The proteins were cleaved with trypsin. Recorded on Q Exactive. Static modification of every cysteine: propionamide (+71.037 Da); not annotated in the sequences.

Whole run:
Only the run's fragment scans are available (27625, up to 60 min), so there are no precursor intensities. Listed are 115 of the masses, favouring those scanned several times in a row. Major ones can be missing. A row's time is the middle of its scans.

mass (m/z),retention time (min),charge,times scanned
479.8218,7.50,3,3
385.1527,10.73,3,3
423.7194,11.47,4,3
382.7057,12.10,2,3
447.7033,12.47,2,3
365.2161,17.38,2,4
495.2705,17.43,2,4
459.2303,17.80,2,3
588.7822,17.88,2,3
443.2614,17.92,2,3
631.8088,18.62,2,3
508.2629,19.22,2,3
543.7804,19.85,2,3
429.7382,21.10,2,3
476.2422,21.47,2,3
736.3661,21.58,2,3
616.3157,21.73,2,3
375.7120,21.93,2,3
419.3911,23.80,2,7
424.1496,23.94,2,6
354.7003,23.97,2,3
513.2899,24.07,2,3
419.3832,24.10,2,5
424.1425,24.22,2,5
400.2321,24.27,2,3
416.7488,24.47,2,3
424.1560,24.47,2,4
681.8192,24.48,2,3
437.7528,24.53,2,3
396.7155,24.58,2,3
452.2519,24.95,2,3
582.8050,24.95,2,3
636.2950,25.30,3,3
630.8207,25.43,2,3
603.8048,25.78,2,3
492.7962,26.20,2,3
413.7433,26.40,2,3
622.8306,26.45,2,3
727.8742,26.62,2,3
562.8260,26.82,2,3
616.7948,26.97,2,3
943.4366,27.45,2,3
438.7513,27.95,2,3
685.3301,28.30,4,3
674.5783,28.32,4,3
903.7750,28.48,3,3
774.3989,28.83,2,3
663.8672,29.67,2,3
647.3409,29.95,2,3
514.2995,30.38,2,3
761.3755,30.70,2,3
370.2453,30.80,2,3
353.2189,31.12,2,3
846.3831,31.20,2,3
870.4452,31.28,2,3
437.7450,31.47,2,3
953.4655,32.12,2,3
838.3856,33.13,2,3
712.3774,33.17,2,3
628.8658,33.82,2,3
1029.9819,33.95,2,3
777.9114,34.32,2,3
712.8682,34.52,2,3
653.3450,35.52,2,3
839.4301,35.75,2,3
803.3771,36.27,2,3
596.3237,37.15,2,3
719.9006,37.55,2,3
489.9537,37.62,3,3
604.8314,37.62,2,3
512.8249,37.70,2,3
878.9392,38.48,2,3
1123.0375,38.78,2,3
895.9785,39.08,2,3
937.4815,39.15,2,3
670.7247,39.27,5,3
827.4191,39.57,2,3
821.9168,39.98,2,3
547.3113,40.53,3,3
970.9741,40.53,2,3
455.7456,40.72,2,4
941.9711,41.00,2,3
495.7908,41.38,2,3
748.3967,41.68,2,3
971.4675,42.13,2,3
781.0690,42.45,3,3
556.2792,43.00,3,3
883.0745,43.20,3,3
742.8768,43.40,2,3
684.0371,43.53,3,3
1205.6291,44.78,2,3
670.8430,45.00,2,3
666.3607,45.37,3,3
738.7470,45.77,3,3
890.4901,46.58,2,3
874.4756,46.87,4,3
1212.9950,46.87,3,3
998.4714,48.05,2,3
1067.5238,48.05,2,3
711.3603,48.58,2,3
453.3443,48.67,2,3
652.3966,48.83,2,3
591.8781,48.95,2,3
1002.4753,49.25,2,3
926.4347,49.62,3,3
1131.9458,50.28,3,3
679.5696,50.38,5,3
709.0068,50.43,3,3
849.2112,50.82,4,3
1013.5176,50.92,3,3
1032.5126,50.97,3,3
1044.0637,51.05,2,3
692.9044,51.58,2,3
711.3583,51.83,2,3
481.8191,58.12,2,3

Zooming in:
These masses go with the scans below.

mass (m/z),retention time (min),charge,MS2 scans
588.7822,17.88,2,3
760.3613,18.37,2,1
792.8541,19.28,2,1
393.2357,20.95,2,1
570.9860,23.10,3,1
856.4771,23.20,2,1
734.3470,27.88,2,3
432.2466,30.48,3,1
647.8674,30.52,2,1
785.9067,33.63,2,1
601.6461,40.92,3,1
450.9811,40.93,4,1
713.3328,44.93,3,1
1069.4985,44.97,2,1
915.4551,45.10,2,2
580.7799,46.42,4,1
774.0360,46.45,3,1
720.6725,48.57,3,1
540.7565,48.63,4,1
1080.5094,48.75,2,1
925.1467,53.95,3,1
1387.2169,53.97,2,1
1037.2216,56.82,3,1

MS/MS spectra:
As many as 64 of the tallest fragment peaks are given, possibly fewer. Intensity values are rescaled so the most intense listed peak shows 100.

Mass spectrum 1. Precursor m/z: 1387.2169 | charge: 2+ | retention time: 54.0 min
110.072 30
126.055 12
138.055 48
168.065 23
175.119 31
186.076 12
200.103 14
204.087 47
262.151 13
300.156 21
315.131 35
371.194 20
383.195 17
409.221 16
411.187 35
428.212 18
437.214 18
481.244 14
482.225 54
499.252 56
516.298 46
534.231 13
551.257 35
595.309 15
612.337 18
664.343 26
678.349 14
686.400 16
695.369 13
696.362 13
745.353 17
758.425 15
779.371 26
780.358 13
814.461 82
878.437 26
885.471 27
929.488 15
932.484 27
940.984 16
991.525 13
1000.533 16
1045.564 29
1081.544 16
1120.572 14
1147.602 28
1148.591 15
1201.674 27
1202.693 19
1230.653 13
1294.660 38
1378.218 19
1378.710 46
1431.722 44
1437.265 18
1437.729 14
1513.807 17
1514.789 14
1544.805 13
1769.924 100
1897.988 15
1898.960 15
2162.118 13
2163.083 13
Annotation: y1 175.12; y4 516.30; y6 686.40; y7 814.46; y8 929.49; y9 1000.53; y10 1147.60; y11 1294.66; y12 1431.72; y13 1544.81; y15 1769.92; y15++ 885.47; y16 1897.99; y18 2162.12; y18++ 1081.54; b2 200.10; b3 315.13; b4 428.21; b5 499.25; b6 612.34; y16-NH3++ 940.98; b4-NH3 411.19; b5-H2O 481.24; b5-NH3 482.23; b6-NH3 595.31; b7-H2O 695.37; b7-NH3 696.36; b15-H2O++ 878.44; b20-H2O++ 1120.57; precursor-H2O++ 1378.22; precursor-NH3++ 1378.71; internal ADL 300.16; internal ADLA 371.19; imm(H) 110.07
Possible peptides:
* QADLAITYQPQLHFFADQGLPLMR, probability 99%

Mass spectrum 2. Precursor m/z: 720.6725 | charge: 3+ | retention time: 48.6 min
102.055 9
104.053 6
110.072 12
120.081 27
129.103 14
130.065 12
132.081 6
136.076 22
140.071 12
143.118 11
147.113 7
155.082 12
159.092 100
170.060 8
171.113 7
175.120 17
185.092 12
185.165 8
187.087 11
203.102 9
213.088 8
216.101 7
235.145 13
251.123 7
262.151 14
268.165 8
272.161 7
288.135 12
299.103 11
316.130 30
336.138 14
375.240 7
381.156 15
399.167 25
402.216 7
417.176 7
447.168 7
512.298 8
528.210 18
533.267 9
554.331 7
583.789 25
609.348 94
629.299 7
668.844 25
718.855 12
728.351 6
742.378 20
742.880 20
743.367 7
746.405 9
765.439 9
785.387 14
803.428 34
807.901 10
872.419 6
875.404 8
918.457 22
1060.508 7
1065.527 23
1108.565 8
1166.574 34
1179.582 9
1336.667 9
Annotation: y1 175.12; y2 262.15; y3 375.24; y4 512.30; y5 609.35; y6 746.41; y7 803.43; y7++ 402.22; y8 918.46; y9 1065.53; y9++ 533.27; y10 1166.57; y10++ 583.79; y12 1336.67; y12++ 668.84; y13++ 742.38; y14++ 807.90; y15++ 872.42; b3 417.18; b2-H2O 213.09; b3-H2O 399.17; b4-H2O 528.21; a1 102.06; a2 203.10; internal GI-CO 143.12; internal GI 171.11; internal GIT 272.16; internal TW 288.14; internal WE 316.13; internal MFG 336.14; internal WEM 447.17; imm(M) 104.05; imm(H) 110.07; imm(F) 120.08; imm(W) 159.09; y13++ isotope 742.88
Possible peptides:
* ETWEMFGITFDGHPHLSR, probability 99%

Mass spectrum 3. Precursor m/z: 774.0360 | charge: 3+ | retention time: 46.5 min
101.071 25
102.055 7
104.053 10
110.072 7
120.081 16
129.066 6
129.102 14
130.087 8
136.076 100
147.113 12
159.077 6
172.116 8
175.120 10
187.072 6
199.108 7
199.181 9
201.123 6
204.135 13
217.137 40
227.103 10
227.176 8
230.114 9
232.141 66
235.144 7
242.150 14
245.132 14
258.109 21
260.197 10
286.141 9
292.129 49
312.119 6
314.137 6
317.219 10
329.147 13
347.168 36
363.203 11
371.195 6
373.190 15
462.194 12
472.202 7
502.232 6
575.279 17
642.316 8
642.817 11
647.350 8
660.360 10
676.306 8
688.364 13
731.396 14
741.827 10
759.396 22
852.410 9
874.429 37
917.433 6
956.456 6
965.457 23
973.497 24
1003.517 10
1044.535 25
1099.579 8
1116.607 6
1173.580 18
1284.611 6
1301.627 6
Annotation: y1 147.11; y2 204.14; y3 317.22; y15++ 852.41; y17++ 965.46; b2 129.07; b3 292.13; b10 1003.52; y1-H2O 129.10; y1-NH3 130.09; y17-H2O++ 956.46; b4-H2O 373.19; a2 101.07; internal PES 314.14; imm(E) 102.06; imm(M) 104.05; imm(H) 110.07; imm(F) 120.08; imm(Y) 136.08
Possible peptides:
* AGYVPESVSLEHHMFGMMLGK, probability 90%

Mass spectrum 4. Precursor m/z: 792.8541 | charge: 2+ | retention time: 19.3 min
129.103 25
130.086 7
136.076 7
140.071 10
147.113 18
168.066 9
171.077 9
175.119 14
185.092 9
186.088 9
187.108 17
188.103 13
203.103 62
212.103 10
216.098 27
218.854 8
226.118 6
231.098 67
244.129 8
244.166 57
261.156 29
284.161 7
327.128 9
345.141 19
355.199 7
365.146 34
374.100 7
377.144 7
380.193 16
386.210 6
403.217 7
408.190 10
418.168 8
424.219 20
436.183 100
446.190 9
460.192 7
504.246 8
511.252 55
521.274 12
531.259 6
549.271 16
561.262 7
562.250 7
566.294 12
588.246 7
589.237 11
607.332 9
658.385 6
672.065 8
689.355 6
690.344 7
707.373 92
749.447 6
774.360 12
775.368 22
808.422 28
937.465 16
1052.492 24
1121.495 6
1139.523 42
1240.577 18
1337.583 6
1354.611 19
Annotation: y1 147.11; y2 261.16; y3 424.22; y4 511.25; y6 707.37; y7 808.42; y8 937.47; y9 1052.49; y10 1139.52; y11 1240.58; y12 1354.61; b2 231.10; b3 345.14; b4 446.19; y1-H2O 129.10; y1-NH3 130.09; y2-NH3 244.13; y6-NH3 690.34; y10-H2O++ 561.26; y12-NH3 1337.58; b3-H2O 327.13; a2 203.10; internal VS 187.11; internal NT-CO 188.10; internal NT 216.10; internal PVS 284.16; internal SYN 365.15; imm(Y) 136.08
Possible peptides:
* TENTSDETPVSYNK, probability 99%

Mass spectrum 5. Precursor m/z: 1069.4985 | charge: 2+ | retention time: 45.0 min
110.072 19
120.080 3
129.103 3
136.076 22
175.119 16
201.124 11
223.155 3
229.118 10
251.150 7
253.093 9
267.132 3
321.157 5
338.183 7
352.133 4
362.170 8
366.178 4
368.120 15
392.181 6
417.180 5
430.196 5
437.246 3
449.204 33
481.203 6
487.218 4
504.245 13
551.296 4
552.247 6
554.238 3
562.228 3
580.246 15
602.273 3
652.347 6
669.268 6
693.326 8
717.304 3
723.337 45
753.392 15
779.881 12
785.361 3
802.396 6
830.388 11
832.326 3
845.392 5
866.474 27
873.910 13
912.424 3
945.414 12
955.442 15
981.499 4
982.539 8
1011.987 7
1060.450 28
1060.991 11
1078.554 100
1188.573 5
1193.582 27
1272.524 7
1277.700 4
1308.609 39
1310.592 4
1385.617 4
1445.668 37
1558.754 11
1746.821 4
Annotation: y1 175.12; y2 338.18; y4 551.30; y5 652.35; y6 753.39; y7 866.47; y8 981.50; y9 1078.55; y10 1193.58; y11 1308.61; y12 1445.67; y12++ 723.34; y13 1558.75; y13++ 779.88; y14++ 845.39; y15 1746.82; y15++ 873.91; y16++ 955.44; y17++ 1011.99; b2 229.12; b3 392.18; b4 449.20; b5 580.25; b6 693.33; b7 830.39; b8 945.41; b9 1060.45; b11 1272.52; b12 1385.62; y2-NH3 321.16; b5-H2O 562.23; a2 201.12; a5 552.25; a7 802.40; precursor-NH3++ 1060.99; internal LH-CO 223.16; internal LH 251.15; internal HD 253.09; internal YGM 352.13; internal LHD 366.18; internal HDD 368.12; internal LHDD 481.20; imm(H) 110.07; imm(Y) 136.08
Possible peptides:
* DLYGMLHDDPDITTNVYR, probability 99%

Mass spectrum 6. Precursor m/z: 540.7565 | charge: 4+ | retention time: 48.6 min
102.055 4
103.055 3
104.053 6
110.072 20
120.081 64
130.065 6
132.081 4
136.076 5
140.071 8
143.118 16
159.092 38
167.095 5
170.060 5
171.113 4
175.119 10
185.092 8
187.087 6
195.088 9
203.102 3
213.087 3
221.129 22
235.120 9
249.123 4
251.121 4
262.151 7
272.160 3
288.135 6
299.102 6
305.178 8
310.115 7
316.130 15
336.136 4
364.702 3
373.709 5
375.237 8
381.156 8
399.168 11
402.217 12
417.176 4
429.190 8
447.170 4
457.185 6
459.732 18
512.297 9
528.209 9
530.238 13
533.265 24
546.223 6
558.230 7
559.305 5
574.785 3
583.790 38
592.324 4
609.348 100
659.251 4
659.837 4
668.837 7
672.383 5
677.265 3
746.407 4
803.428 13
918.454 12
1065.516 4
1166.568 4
Same neutral mass as scan 2, at another charge and at about the same time. The peaks in common include scan 2's y7, y7++, y8, y9, y9++, y10, y10++ and y12++.
Annotation: y1 175.12; y2 262.15; y3 375.24; y4 512.30; y5 609.35; y5++ 305.18; y6 746.41; y6++ 373.71; y7 803.43; y7++ 402.22; y8 918.45; y8++ 459.73; y9 1065.52; y9++ 533.27; y10 1166.57; y10++ 583.79; y12++ 668.84; b3 417.18; b4 546.22; b5 677.27; y5-NH3 592.32; y6-H2O++ 364.70; y10-H2O++ 574.79; y12-H2O++ 659.84; b2-H2O 213.09; b3-H2O 399.17; b4-H2O 528.21; b5-H2O 659.25; a1 102.06; a2 203.10; internal GI-CO 143.12; internal GI 171.11; internal GH 195.09; internal TF-CO 221.13; internal HP 235.12; internal TF 249.12; internal GIT 272.16; internal TW 288.14; internal DGH 310.12; internal WE 316.13; internal MFG 336.14; internal WEM 447.17; internal FDGH 457.19; imm(M) 104.05; imm(H) 110.07; imm(F) 120.08; imm(W) 159.09
Possible peptides:
* ETWEMFGITFDGHPHLSR, probability 99%

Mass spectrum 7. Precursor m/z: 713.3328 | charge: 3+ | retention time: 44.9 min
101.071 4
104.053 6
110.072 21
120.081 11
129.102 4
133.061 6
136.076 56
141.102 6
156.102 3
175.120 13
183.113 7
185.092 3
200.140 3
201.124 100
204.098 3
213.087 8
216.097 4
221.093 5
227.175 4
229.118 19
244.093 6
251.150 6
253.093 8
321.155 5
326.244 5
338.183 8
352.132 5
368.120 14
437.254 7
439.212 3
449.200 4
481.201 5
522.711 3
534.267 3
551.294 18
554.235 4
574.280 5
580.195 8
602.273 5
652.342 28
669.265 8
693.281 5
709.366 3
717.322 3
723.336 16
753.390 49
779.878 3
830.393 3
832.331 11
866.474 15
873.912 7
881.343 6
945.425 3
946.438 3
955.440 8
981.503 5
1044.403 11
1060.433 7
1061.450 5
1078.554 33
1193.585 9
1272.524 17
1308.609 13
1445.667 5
Same neutral mass as scan 5, at another charge and at about the same time. The peaks in common include scan 5's y9, y10, y11, y12, y12++, y13++, y15++ and y16++.
Annotation: y1 175.12; y2 338.18; y3 437.25; y4 551.29; y5 652.34; y6 753.39; y7 866.47; y8 981.50; y9 1078.55; y10 1193.59; y11 1308.61; y12 1445.67; y12++ 723.34; y13++ 779.88; y15++ 873.91; y16++ 955.44; b2 229.12; b4 449.20; b7 830.39; b9 1060.43; b11 1272.52; y2-NH3 321.16; y4-NH3 534.27; y16-H2O++ 946.44; a2 201.12; internal DP-CO 185.09; internal DP 213.09; internal TN 216.10; internal YG 221.09; internal LH 251.15; internal HD 253.09; internal YGM 352.13; internal HDD 368.12; internal GMLH 439.21; internal LHDD 481.20; imm(M) 104.05; imm(H) 110.07; imm(Y) 136.08
Possible peptides:
* DLYGMLHDDPDITTNVYR, probability 99%

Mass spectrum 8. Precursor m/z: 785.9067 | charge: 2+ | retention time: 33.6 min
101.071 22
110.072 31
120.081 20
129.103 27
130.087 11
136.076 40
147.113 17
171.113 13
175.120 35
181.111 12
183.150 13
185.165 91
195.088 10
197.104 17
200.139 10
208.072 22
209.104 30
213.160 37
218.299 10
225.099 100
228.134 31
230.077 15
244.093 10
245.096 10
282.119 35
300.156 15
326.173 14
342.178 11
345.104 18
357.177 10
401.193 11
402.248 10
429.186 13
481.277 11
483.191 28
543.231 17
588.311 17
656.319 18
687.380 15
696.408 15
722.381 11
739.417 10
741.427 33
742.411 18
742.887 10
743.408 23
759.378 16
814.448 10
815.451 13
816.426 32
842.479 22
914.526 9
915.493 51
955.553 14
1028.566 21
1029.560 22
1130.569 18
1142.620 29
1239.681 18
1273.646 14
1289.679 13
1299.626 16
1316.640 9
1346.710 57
Annotation: y1 175.12; y3 402.25; y5 588.31; y6 687.38; y7 816.43; y8 915.49; y9 1028.57; y10 1142.62; y11 1289.68; y12 1346.71; b2 225.10; b3 282.12; b4 429.19; b5 543.23; b6 656.32; a2 197.10; a4 401.19; internal EQV 357.18; imm(Q) 101.07; imm(H) 110.07; imm(F) 120.08; y9 isotope 1029.56
Possible peptides:
* SHGFNIVEVGEQVR, probability 99%

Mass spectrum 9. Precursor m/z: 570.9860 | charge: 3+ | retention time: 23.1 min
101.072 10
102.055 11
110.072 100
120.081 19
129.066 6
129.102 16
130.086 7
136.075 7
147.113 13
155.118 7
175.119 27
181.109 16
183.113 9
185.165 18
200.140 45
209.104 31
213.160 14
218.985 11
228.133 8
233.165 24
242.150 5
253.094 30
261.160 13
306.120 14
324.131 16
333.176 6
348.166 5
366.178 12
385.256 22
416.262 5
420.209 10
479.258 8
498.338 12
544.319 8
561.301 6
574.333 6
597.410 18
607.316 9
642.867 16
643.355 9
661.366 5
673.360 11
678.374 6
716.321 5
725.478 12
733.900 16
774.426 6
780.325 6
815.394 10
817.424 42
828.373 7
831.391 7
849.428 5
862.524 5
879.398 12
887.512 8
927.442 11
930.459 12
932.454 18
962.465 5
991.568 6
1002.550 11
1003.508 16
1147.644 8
Annotation: y1 175.12; y3 385.26; y4 498.34; y5 597.41; y6 725.48; y7 862.52; y8 991.57; y10 1147.64; y10++ 574.33; y11++ 642.87; y12++ 678.37; b2 228.13; b8 849.43; b11++ 607.32; y13-NH3++ 733.90; a2 200.14; imm(Q) 101.07; imm(E) 102.06; imm(H) 110.07
Possible peptides:
* NIQAHGVEHQVIPIR, probability 99%
Probable second peptide in the scan: HDIIQISGEK (2+), giving y1 147.11; b2 253.09; y3 333.18; b3 366.18; y4 420.21; y9 1002.55

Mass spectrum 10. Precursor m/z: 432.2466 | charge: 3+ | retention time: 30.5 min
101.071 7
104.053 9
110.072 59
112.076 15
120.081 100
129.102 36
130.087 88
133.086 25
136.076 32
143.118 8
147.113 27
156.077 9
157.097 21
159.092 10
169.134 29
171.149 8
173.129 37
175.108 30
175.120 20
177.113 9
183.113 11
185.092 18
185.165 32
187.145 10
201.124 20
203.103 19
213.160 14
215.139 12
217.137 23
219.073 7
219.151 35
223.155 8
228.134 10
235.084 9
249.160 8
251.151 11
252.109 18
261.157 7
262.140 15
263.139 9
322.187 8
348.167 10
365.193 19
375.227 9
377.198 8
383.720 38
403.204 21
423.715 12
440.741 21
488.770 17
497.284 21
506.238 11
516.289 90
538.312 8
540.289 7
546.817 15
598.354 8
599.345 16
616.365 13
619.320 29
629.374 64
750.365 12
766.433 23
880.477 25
Annotation: y1 175.12; y3 403.20; y4 516.29; y5 629.37; y6 766.43; y6++ 383.72; y7 880.48; y7++ 440.74; y8++ 497.28; y9++ 546.82; b2 203.10; y8-NH3++ 488.77; b2-H2O 185.09; a2 175.11; internal LNH 365.19; imm(H) 110.07
Possible peptides:
* TTVLNHILNNR, probability 99%

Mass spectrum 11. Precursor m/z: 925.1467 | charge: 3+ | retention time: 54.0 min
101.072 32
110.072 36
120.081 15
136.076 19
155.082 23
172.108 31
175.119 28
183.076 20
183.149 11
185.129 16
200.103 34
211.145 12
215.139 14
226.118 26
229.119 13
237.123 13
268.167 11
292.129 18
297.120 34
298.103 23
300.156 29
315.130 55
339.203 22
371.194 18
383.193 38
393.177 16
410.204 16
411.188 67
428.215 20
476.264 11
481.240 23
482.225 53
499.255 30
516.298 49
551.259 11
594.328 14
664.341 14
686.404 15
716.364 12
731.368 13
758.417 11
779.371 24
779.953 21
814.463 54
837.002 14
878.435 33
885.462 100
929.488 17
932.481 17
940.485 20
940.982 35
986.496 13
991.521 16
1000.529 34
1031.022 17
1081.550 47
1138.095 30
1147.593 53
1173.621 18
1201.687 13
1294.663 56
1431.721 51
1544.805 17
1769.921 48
The same neutral mass as scan 1, at another charge and at about the same time. Shared peaks include that scan's y9, y10, y11, y12, y13, y15, y15++ and y18++.
Annotation: y1 175.12; y4 516.30; y6 686.40; y7 814.46; y8 929.49; y9 1000.53; y10 1147.59; y11 1294.66; y12 1431.72; y12++ 716.36; y13 1544.81; y15 1769.92; y15++ 885.46; y17++ 1031.02; y18++ 1081.55; y19++ 1138.10; b2 200.10; b3 315.13; b4 428.22; b5 499.26; y16-H2O++ 940.49; y16-NH3++ 940.98; b2-NH3 183.08; b3-H2O 297.12; b3-NH3 298.10; b4-H2O 410.20; b4-NH3 411.19; b5-H2O 481.24; b5-NH3 482.23; b6-H2O 594.33; b9-H2O 986.50; a1 101.07; a2 172.11; internal LP-CO 183.15; internal LA 185.13; internal LP 211.15; internal IT 215.14; internal QP 226.12; internal DL 229.12; internal GLP 268.17; internal YQ 292.13; internal ADL 300.16; internal PQL 339.20; internal ADLA 371.19; internal TYQ 393.18; internal PQLH 476.26; imm(H) 110.07; imm(F) 120.08; imm(Y) 136.08
Possible peptides:
* QADLAITYQPQLHFFADQGLPLMR, probability 99%

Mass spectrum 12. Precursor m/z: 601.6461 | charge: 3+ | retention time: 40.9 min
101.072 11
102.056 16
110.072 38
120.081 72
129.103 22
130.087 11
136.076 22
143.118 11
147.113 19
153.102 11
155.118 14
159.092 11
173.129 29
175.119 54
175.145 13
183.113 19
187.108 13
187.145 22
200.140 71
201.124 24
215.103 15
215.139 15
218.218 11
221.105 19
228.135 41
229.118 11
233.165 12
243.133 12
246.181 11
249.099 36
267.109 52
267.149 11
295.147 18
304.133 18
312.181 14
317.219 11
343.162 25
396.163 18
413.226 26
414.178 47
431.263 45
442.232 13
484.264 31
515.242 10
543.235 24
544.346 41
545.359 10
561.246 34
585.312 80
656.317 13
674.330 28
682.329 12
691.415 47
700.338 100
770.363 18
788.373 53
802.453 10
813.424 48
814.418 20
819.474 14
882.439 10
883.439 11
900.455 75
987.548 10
Annotation: y1 175.12; y2 312.18; y3 413.23; y4 484.26; y5 585.31; y6 700.34; y7 813.42; y8 900.46; b2 267.11; b3 414.18; b4 561.25; b5 674.33; b6 788.37; y6-H2O 682.33; y8-H2O 882.44; b2-H2O 249.10; b3-H2O 396.16; b4-H2O 543.24; b5-H2O 656.32; b6-H2O 770.36; b7-H2O 883.44; a1 102.06; internal IS-CO 173.13; internal IS-H2O 183.11; internal LN-CO 200.14; internal IS 201.12; internal LN 228.14; internal LD 229.12; internal FF-CO 267.15; internal FF 295.15; imm(H) 110.07; imm(F) 120.08
Possible peptides:
* EHFFLNISLDTATHR at M+2, probability 50%
* EHFFLNLSLDTATHR at M+2, probability 50%
These differ only by I and L, which have the same mass.

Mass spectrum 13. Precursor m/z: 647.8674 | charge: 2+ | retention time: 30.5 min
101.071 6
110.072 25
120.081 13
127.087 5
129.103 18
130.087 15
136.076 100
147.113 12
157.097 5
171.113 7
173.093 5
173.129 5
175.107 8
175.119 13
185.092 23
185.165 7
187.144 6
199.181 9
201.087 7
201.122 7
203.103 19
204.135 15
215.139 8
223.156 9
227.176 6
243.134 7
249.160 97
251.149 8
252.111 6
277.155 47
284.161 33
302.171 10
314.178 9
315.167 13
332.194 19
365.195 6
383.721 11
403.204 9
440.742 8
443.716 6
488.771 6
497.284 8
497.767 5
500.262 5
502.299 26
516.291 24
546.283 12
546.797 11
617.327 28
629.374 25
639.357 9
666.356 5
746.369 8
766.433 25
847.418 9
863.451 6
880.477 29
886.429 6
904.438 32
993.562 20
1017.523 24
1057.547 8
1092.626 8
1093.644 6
The same neutral mass as scan 10, at another charge and at about the same time. Recurring here: scan 10's y3, y4, y5, y6, y6++, y7, y7++ and y8++.
Annotation: y1 175.12; y3 403.20; y4 516.29; y5 629.37; y6 766.43; y6++ 383.72; y7 880.48; y7++ 440.74; y8 993.56; y8++ 497.28; y9 1092.63; b2 203.10; b3 302.17; b6 666.36; y7-NH3 863.45; y8-NH3++ 488.77; b2-H2O 185.09; b3-H2O 284.16; a2 175.11; precursor-NH3++ 639.36; internal LNH 365.20; imm(H) 110.07
Possible peptides:
* TTVLNHILNNR, probability 99%

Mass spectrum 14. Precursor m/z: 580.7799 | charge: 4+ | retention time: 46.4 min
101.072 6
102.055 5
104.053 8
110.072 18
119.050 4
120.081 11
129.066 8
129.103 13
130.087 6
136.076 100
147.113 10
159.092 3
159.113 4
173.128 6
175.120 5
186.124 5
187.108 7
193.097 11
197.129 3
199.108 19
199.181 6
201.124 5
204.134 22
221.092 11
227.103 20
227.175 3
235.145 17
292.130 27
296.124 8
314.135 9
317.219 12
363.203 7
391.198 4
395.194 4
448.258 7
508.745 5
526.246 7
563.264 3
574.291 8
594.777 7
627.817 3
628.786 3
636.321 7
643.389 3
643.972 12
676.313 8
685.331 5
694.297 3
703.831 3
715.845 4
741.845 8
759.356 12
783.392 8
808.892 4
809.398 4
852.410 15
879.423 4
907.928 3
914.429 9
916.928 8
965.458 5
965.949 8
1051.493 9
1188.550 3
Same neutral mass as scan 3, at another charge and at about the same time. Shared peaks include scan 3's b2, b3, y1, y2, y3, y15++ and y17++.
Annotation: y1 147.11; y2 204.13; y3 317.22; y3++ 159.11; y4 448.26; y6 636.32; y7 783.39; y8 914.43; y9 1051.49; y9++ 526.25; y10 1188.55; y10++ 594.78; y12++ 715.85; y13++ 759.36; y14++ 808.89; y15++ 852.41; y16++ 916.93; y17++ 965.46; y17+++ 643.97; b2 129.07; b3 292.13; b4 391.20; b13++ 703.83; y1-H2O 129.10; y1-NH3 130.09; y2-H2O 186.12; y2-NH3 187.11; y16-H2O++ 907.93; a2 101.07; a4 363.20; internal SL-CO 173.13; internal GY-CO 193.10; internal VP 197.13; internal PE-CO 199.11; internal SL 201.12; internal GY 221.09; internal PE 227.10; internal PES-H2O 296.12; internal PES 314.14; imm(E) 102.06; imm(M) 104.05; imm(H) 110.07; imm(F) 120.08; imm(Y) 136.08; y14++ isotope 809.40
Possible peptides:
* AGYVPESVSLEHHMFGMMLGK, probability 99%

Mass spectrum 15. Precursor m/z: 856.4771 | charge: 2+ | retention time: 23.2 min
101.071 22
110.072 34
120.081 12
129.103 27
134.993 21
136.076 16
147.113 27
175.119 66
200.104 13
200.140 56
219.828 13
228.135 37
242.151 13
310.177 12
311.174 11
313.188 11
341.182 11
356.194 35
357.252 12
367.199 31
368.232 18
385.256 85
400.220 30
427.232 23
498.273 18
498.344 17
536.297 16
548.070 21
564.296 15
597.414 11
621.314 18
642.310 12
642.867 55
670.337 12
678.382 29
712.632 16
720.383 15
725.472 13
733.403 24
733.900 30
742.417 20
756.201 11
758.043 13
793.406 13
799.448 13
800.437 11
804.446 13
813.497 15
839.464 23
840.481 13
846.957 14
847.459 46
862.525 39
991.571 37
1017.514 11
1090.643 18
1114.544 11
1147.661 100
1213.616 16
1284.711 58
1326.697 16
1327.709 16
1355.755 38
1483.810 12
Annotation: y1 175.12; y3 385.26; y4 498.34; y5 597.41; y6 725.47; y7 862.53; y8 991.57; y9 1090.64; y10 1147.66; y11 1284.71; y11++ 642.87; y12 1355.76; y12++ 678.38; y13 1483.81; y13++ 742.42; b2 228.14; b3 356.19; b4 427.23; b5 564.30; b6 621.31; b7 720.38; b10 1114.54; b11 1213.62; b12 1326.70; y3-NH3 368.23; y13-H2O++ 733.40; y13-NH3++ 733.90; a2 200.14; a5 536.30; precursor-NH3++ 847.46; internal QA 200.10; internal IQ 242.15; internal IQA 313.19; imm(Q) 101.07; imm(H) 110.07; b12 isotope 1327.71
Possible peptides:
* NIQAHGVEHQVIPIR at M+1, probability 99%

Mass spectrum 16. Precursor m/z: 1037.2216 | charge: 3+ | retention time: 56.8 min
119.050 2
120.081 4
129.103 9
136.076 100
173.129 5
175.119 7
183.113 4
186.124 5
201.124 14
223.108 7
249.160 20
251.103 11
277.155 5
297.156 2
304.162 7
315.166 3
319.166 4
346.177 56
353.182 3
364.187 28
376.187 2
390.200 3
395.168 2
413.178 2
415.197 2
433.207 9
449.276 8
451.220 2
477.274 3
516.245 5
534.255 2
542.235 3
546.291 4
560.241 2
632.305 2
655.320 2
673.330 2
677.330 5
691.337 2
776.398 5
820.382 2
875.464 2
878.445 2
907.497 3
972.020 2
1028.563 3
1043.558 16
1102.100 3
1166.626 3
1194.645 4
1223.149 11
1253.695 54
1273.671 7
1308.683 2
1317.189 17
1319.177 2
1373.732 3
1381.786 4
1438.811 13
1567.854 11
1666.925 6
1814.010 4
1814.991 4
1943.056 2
Annotation: y1 175.12; y2 304.16; y3 433.21; y4 546.29; y5 677.33; y6 776.40; y7 875.46; y9 1043.56; y11 1253.70; y12 1381.79; y13 1438.81; y14 1567.85; y15 1666.93; y16++ 907.50; y17++ 972.02; y18++ 1028.56; y19++ 1102.10; y22++ 1194.65; y23++ 1223.15; y24++ 1273.67; y25++ 1317.19; y26++ 1373.73; b2 201.12; b3 364.19; b4 477.27; y3-H2O 415.20; y25-NH3++ 1308.68; b2-H2O 183.11; b3-H2O 346.18; a2 173.13; a4 449.28; internal GK 186.12; internal SY-CO 223.11; internal YI-CO 249.16; internal SY 251.10; internal YI 277.16; internal EGK-H2O 297.16; internal EGK 315.17; internal EFV 376.19; internal SYIS 451.22; imm(F) 120.08; imm(Y) 136.08
Possible peptides:
* ISYISTGGGAFLEFVEGKPLPAVVMLEER, probability 99%

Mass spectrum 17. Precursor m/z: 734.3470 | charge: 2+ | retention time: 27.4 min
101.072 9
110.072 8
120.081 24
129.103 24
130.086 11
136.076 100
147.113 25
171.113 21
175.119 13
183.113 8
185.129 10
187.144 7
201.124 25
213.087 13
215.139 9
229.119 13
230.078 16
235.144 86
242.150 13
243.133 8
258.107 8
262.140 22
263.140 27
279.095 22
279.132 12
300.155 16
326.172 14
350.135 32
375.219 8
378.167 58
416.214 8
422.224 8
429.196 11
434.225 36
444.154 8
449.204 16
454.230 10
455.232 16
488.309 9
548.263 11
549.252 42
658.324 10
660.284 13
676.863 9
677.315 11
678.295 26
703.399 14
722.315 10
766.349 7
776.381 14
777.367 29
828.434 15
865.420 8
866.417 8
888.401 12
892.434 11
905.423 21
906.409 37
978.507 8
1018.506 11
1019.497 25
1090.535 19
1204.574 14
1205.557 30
Annotation: y1 147.11; y4 434.23; y5 549.25; y6 678.30; y7 777.37; y8 906.41; y9 1019.50; y10 1090.54; y11 1205.56; b2 263.14; b3 378.17; b4 449.20; y1-H2O 129.10; y1-NH3 130.09; y4-H2O 416.21; y6-H2O 660.28; y8-H2O 888.40; a2 235.14; internal AL 185.13; internal EV-CO 201.12; internal LE-CO 215.14; internal EV 229.12; internal LE 243.13; internal DAL 300.16; internal YDA 350.14; internal DALE 429.20; imm(Y) 136.08
Possible peptides:
* VYDALEVEN[Deamidated]GTEK, probability 99%

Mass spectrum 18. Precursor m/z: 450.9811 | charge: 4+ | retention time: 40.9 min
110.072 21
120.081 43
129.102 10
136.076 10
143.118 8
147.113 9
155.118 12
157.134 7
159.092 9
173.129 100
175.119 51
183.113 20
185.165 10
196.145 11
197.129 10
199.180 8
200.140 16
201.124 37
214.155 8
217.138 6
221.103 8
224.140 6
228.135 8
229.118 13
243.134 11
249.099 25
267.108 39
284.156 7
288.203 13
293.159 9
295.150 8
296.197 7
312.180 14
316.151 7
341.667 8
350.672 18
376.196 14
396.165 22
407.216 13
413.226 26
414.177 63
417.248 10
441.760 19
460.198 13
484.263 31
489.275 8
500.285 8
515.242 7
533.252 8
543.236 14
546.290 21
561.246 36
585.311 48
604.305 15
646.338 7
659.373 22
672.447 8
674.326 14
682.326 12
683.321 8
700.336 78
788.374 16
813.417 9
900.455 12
Annotation: y1 175.12; y2 312.18; y3 413.23; y4 484.26; y5 585.31; y5++ 293.16; y6 700.34; y6++ 350.67; y7 813.42; y7++ 407.22; y8 900.46; b2 267.11; b3 414.18; b4 561.25; b5 674.33; b6 788.37; y2-NH3 295.15; y5-H2O++ 284.16; y6-H2O 682.33; y6-H2O++ 341.67; b2-H2O 249.10; b3-H2O 396.17; b4-H2O 543.24; a4 533.25; a5 646.34; internal IS-CO 173.13; internal IS-H2O 183.11; internal LN-CO 200.14; internal IS 201.12; internal LN 228.14; internal LD 229.12; internal SLD 316.15; imm(H) 110.07; imm(F) 120.08
Possible peptides:
* EHFFLNISLDTATHR, probability 50%
* EHFFLNLSLDTATHR, probability 50%
These differ only by I and L, which have the same mass.

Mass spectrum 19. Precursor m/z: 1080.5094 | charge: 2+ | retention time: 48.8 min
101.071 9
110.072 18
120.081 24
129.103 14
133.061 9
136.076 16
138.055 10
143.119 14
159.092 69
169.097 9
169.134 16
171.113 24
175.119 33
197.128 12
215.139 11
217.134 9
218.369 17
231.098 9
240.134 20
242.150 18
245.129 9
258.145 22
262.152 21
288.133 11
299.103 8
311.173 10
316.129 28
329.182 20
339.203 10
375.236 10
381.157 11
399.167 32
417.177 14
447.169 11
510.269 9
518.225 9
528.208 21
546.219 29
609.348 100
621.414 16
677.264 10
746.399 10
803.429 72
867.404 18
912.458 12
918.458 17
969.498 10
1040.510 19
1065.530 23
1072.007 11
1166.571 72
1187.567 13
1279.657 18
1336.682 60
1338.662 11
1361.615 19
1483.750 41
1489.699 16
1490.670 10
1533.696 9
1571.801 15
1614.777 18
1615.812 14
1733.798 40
The same neutral mass as scan 6, in a different charge state and at about the same time. The peaks in common include scan 6's y2, y3, y5, y6, y7, y8, y9 and y10.
Annotation: y1 175.12; y2 262.15; y3 375.24; y5 609.35; y6 746.40; y7 803.43; y8 918.46; y9 1065.53; y10 1166.57; y11 1279.66; y12 1336.68; y13 1483.75; y14 1614.78; b2 231.10; b3 417.18; b4 546.22; b5 677.26; y2-NH3 245.13; b3-H2O 399.17; b4-H2O 528.21; a4 518.23; precursor-NH3++ 1072.01; internal GI-CO 143.12; internal GI 171.11; internal IT-H2O 197.13; internal IT 215.14; internal TW 288.13; internal WE 316.13; internal WEM 447.17; imm(H) 110.07; imm(F) 120.08; imm(W) 159.09
Possible peptides:
* ETWEMFGITFDGHPHLSR, probability 99%

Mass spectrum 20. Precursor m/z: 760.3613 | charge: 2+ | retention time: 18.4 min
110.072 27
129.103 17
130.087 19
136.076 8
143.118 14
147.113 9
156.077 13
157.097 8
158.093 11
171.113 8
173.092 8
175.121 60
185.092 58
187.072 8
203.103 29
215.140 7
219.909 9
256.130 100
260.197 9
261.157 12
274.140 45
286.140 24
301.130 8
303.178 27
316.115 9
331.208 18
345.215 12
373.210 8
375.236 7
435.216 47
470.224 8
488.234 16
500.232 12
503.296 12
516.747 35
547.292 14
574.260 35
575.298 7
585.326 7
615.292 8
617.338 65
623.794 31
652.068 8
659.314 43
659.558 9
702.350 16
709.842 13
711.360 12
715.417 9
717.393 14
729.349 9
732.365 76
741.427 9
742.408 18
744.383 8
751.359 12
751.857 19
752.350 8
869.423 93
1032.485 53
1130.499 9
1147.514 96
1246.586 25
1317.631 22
Annotation: y1 175.12; y3 375.24; y5 503.30; y6 617.34; y7 732.37; y8 869.42; y8++ 435.22; y9 1032.49; y9++ 516.75; y10 1147.51; y10++ 574.26; y11 1246.59; y11++ 623.79; y12 1317.63; y12++ 659.31; y13++ 709.84; b2 203.10; b3 274.14; b4 373.21; b5 488.23; y1-NH3 158.09; y10-NH3 1130.50; b2-H2O 185.09; b3-H2O 256.13; b5-H2O 470.22; a4 345.22; precursor-H2O++ 751.36; internal AV-CO 143.12; internal AV 171.11; internal TA 173.09; internal AVD 286.14; internal YH 301.13; imm(H) 110.07; imm(Y) 136.08; precursor-H2O++ isotope 751.86
Possible peptides:
* TTAVDYHDNGATVR, probability 99%

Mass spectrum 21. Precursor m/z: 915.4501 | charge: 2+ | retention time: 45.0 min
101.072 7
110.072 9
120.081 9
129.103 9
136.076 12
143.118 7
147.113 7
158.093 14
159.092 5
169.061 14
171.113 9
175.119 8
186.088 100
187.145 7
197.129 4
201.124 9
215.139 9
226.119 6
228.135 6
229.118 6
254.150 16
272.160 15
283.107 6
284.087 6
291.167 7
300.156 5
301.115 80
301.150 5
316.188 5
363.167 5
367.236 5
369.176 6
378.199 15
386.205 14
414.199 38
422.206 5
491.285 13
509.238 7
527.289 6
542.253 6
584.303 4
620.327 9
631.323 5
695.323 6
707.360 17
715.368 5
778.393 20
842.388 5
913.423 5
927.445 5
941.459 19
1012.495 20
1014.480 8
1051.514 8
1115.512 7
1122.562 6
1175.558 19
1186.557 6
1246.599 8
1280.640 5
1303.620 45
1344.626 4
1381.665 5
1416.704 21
Annotation: y1 147.11; y3 291.17; y4 378.20; y5 491.29; y6 620.33; y7 707.36; y8 778.39; y9 941.46; y10 1012.50; y11 1175.56; y12 1246.60; y13 1303.62; y14 1416.70; b2 186.09; b3 301.12; b4 414.20; b5 527.29; b6 584.30; y1-H2O 129.10; b2-NH3 169.06; b3-H2O 283.11; b3-NH3 284.09; a2 158.09; a4 386.21; internal LS 201.12; internal DI 229.12; internal ADI 300.16; internal GAYA 363.17; imm(Y) 136.08
Possible peptides:
* NADIIGAYAYASELSSGK, probability 99%
Probable second peptide in the scan: GITITSAATTAFWSGM[Oxidation]AK (2+), giving b2 171.11; b3 272.16; y4 422.21; y5 509.24; y6 695.32; y7 842.39; y8 913.42; y9 1014.48; y11 1186.56; y13 1344.63

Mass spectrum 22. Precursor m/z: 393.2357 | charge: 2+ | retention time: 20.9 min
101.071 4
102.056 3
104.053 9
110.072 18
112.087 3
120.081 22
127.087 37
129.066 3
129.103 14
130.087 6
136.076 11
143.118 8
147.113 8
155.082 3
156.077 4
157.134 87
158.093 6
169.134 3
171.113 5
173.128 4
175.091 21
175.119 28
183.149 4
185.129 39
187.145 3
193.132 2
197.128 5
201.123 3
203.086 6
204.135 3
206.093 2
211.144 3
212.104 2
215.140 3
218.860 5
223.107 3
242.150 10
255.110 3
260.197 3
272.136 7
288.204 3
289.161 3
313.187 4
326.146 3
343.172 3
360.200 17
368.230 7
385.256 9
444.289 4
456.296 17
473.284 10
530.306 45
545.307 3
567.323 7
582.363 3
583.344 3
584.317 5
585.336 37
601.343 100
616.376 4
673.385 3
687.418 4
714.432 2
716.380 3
Annotation: y1 175.12; y2 289.16; y3 360.20; y4 473.28; y5 530.31; y6 601.34; y7 714.43; b2 185.13; b4 313.19; y1-NH3 158.09; y2-NH3 272.14; y3-NH3 343.17; y6-NH3 584.32; a2 157.13; internal AG-CO 101.07; internal AG 129.07; internal GL-CO 143.12; internal GL 171.11; internal LAG 242.15; imm(R-NH3) 112.09
Possible peptides:
* ALAGLANR, probability 98%
Probable second peptide in the scan: AMEAPLR (2+), giving b2 203.09; y2 288.20; y3 385.26; y4 456.30; y5 585.34; y6 716.38

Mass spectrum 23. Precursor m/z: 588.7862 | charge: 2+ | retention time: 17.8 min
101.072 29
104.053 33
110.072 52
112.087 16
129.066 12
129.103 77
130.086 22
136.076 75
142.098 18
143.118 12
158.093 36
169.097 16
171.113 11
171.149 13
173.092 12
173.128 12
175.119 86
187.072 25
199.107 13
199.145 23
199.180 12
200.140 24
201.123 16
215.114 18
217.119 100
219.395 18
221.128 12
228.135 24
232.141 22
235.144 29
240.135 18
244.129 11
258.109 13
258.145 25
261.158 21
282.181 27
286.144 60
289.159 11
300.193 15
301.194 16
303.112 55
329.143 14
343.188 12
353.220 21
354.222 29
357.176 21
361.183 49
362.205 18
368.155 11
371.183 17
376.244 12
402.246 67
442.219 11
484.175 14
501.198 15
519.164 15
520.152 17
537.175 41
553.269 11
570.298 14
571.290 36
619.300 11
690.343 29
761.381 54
Annotation: y3 362.21; y5 619.30; y6 690.34; y7 761.38; b3 303.11; y1-H2O 129.10; y1-NH3 130.09; y2-NH3 258.15; imm(Q) 101.07; imm(M) 104.05
Possible peptides:
* MGNIAAQESQK, probability 90%

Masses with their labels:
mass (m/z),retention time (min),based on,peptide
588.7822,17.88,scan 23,MGNIAAQESQK
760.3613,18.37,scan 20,TTAVDYHDNGATVR
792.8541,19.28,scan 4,TENTSDETPVSYNK
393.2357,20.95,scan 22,ALAGLANR
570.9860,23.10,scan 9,NIQAHGVEHQVIPIR
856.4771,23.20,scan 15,NIQAHGVEHQVIPIR at M+1
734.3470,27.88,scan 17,VYDALEVEN[Deamidated]GTEK
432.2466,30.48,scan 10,TTVLNHILNNR
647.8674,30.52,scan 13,TTVLNHILNNR
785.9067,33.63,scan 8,SHGFNIVEVGEQVR
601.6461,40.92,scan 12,EHFFLNISLDTATHR at M+2 (I or L uncertain)
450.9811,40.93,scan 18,EHFFLNISLDTATHR (I or L uncertain)
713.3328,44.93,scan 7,DLYGMLHDDPDITTNVYR
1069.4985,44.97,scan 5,DLYGMLHDDPDITTNVYR
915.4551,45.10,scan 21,NADIIGAYAYASELSSGK
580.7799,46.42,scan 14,AGYVPESVSLEHHMFGMMLGK
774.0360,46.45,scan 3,AGYVPESVSLEHHMFGMMLGK
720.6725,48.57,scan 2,ETWEMFGITFDGHPHLSR
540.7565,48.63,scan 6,ETWEMFGITFDGHPHLSR
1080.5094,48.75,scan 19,ETWEMFGITFDGHPHLSR
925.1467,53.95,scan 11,QADLAITYQPQLHFFADQGLPLMR
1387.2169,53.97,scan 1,QADLAITYQPQLHFFADQGLPLMR
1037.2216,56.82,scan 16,ISYISTGGGAFLEFVEGKPLPAVVMLEER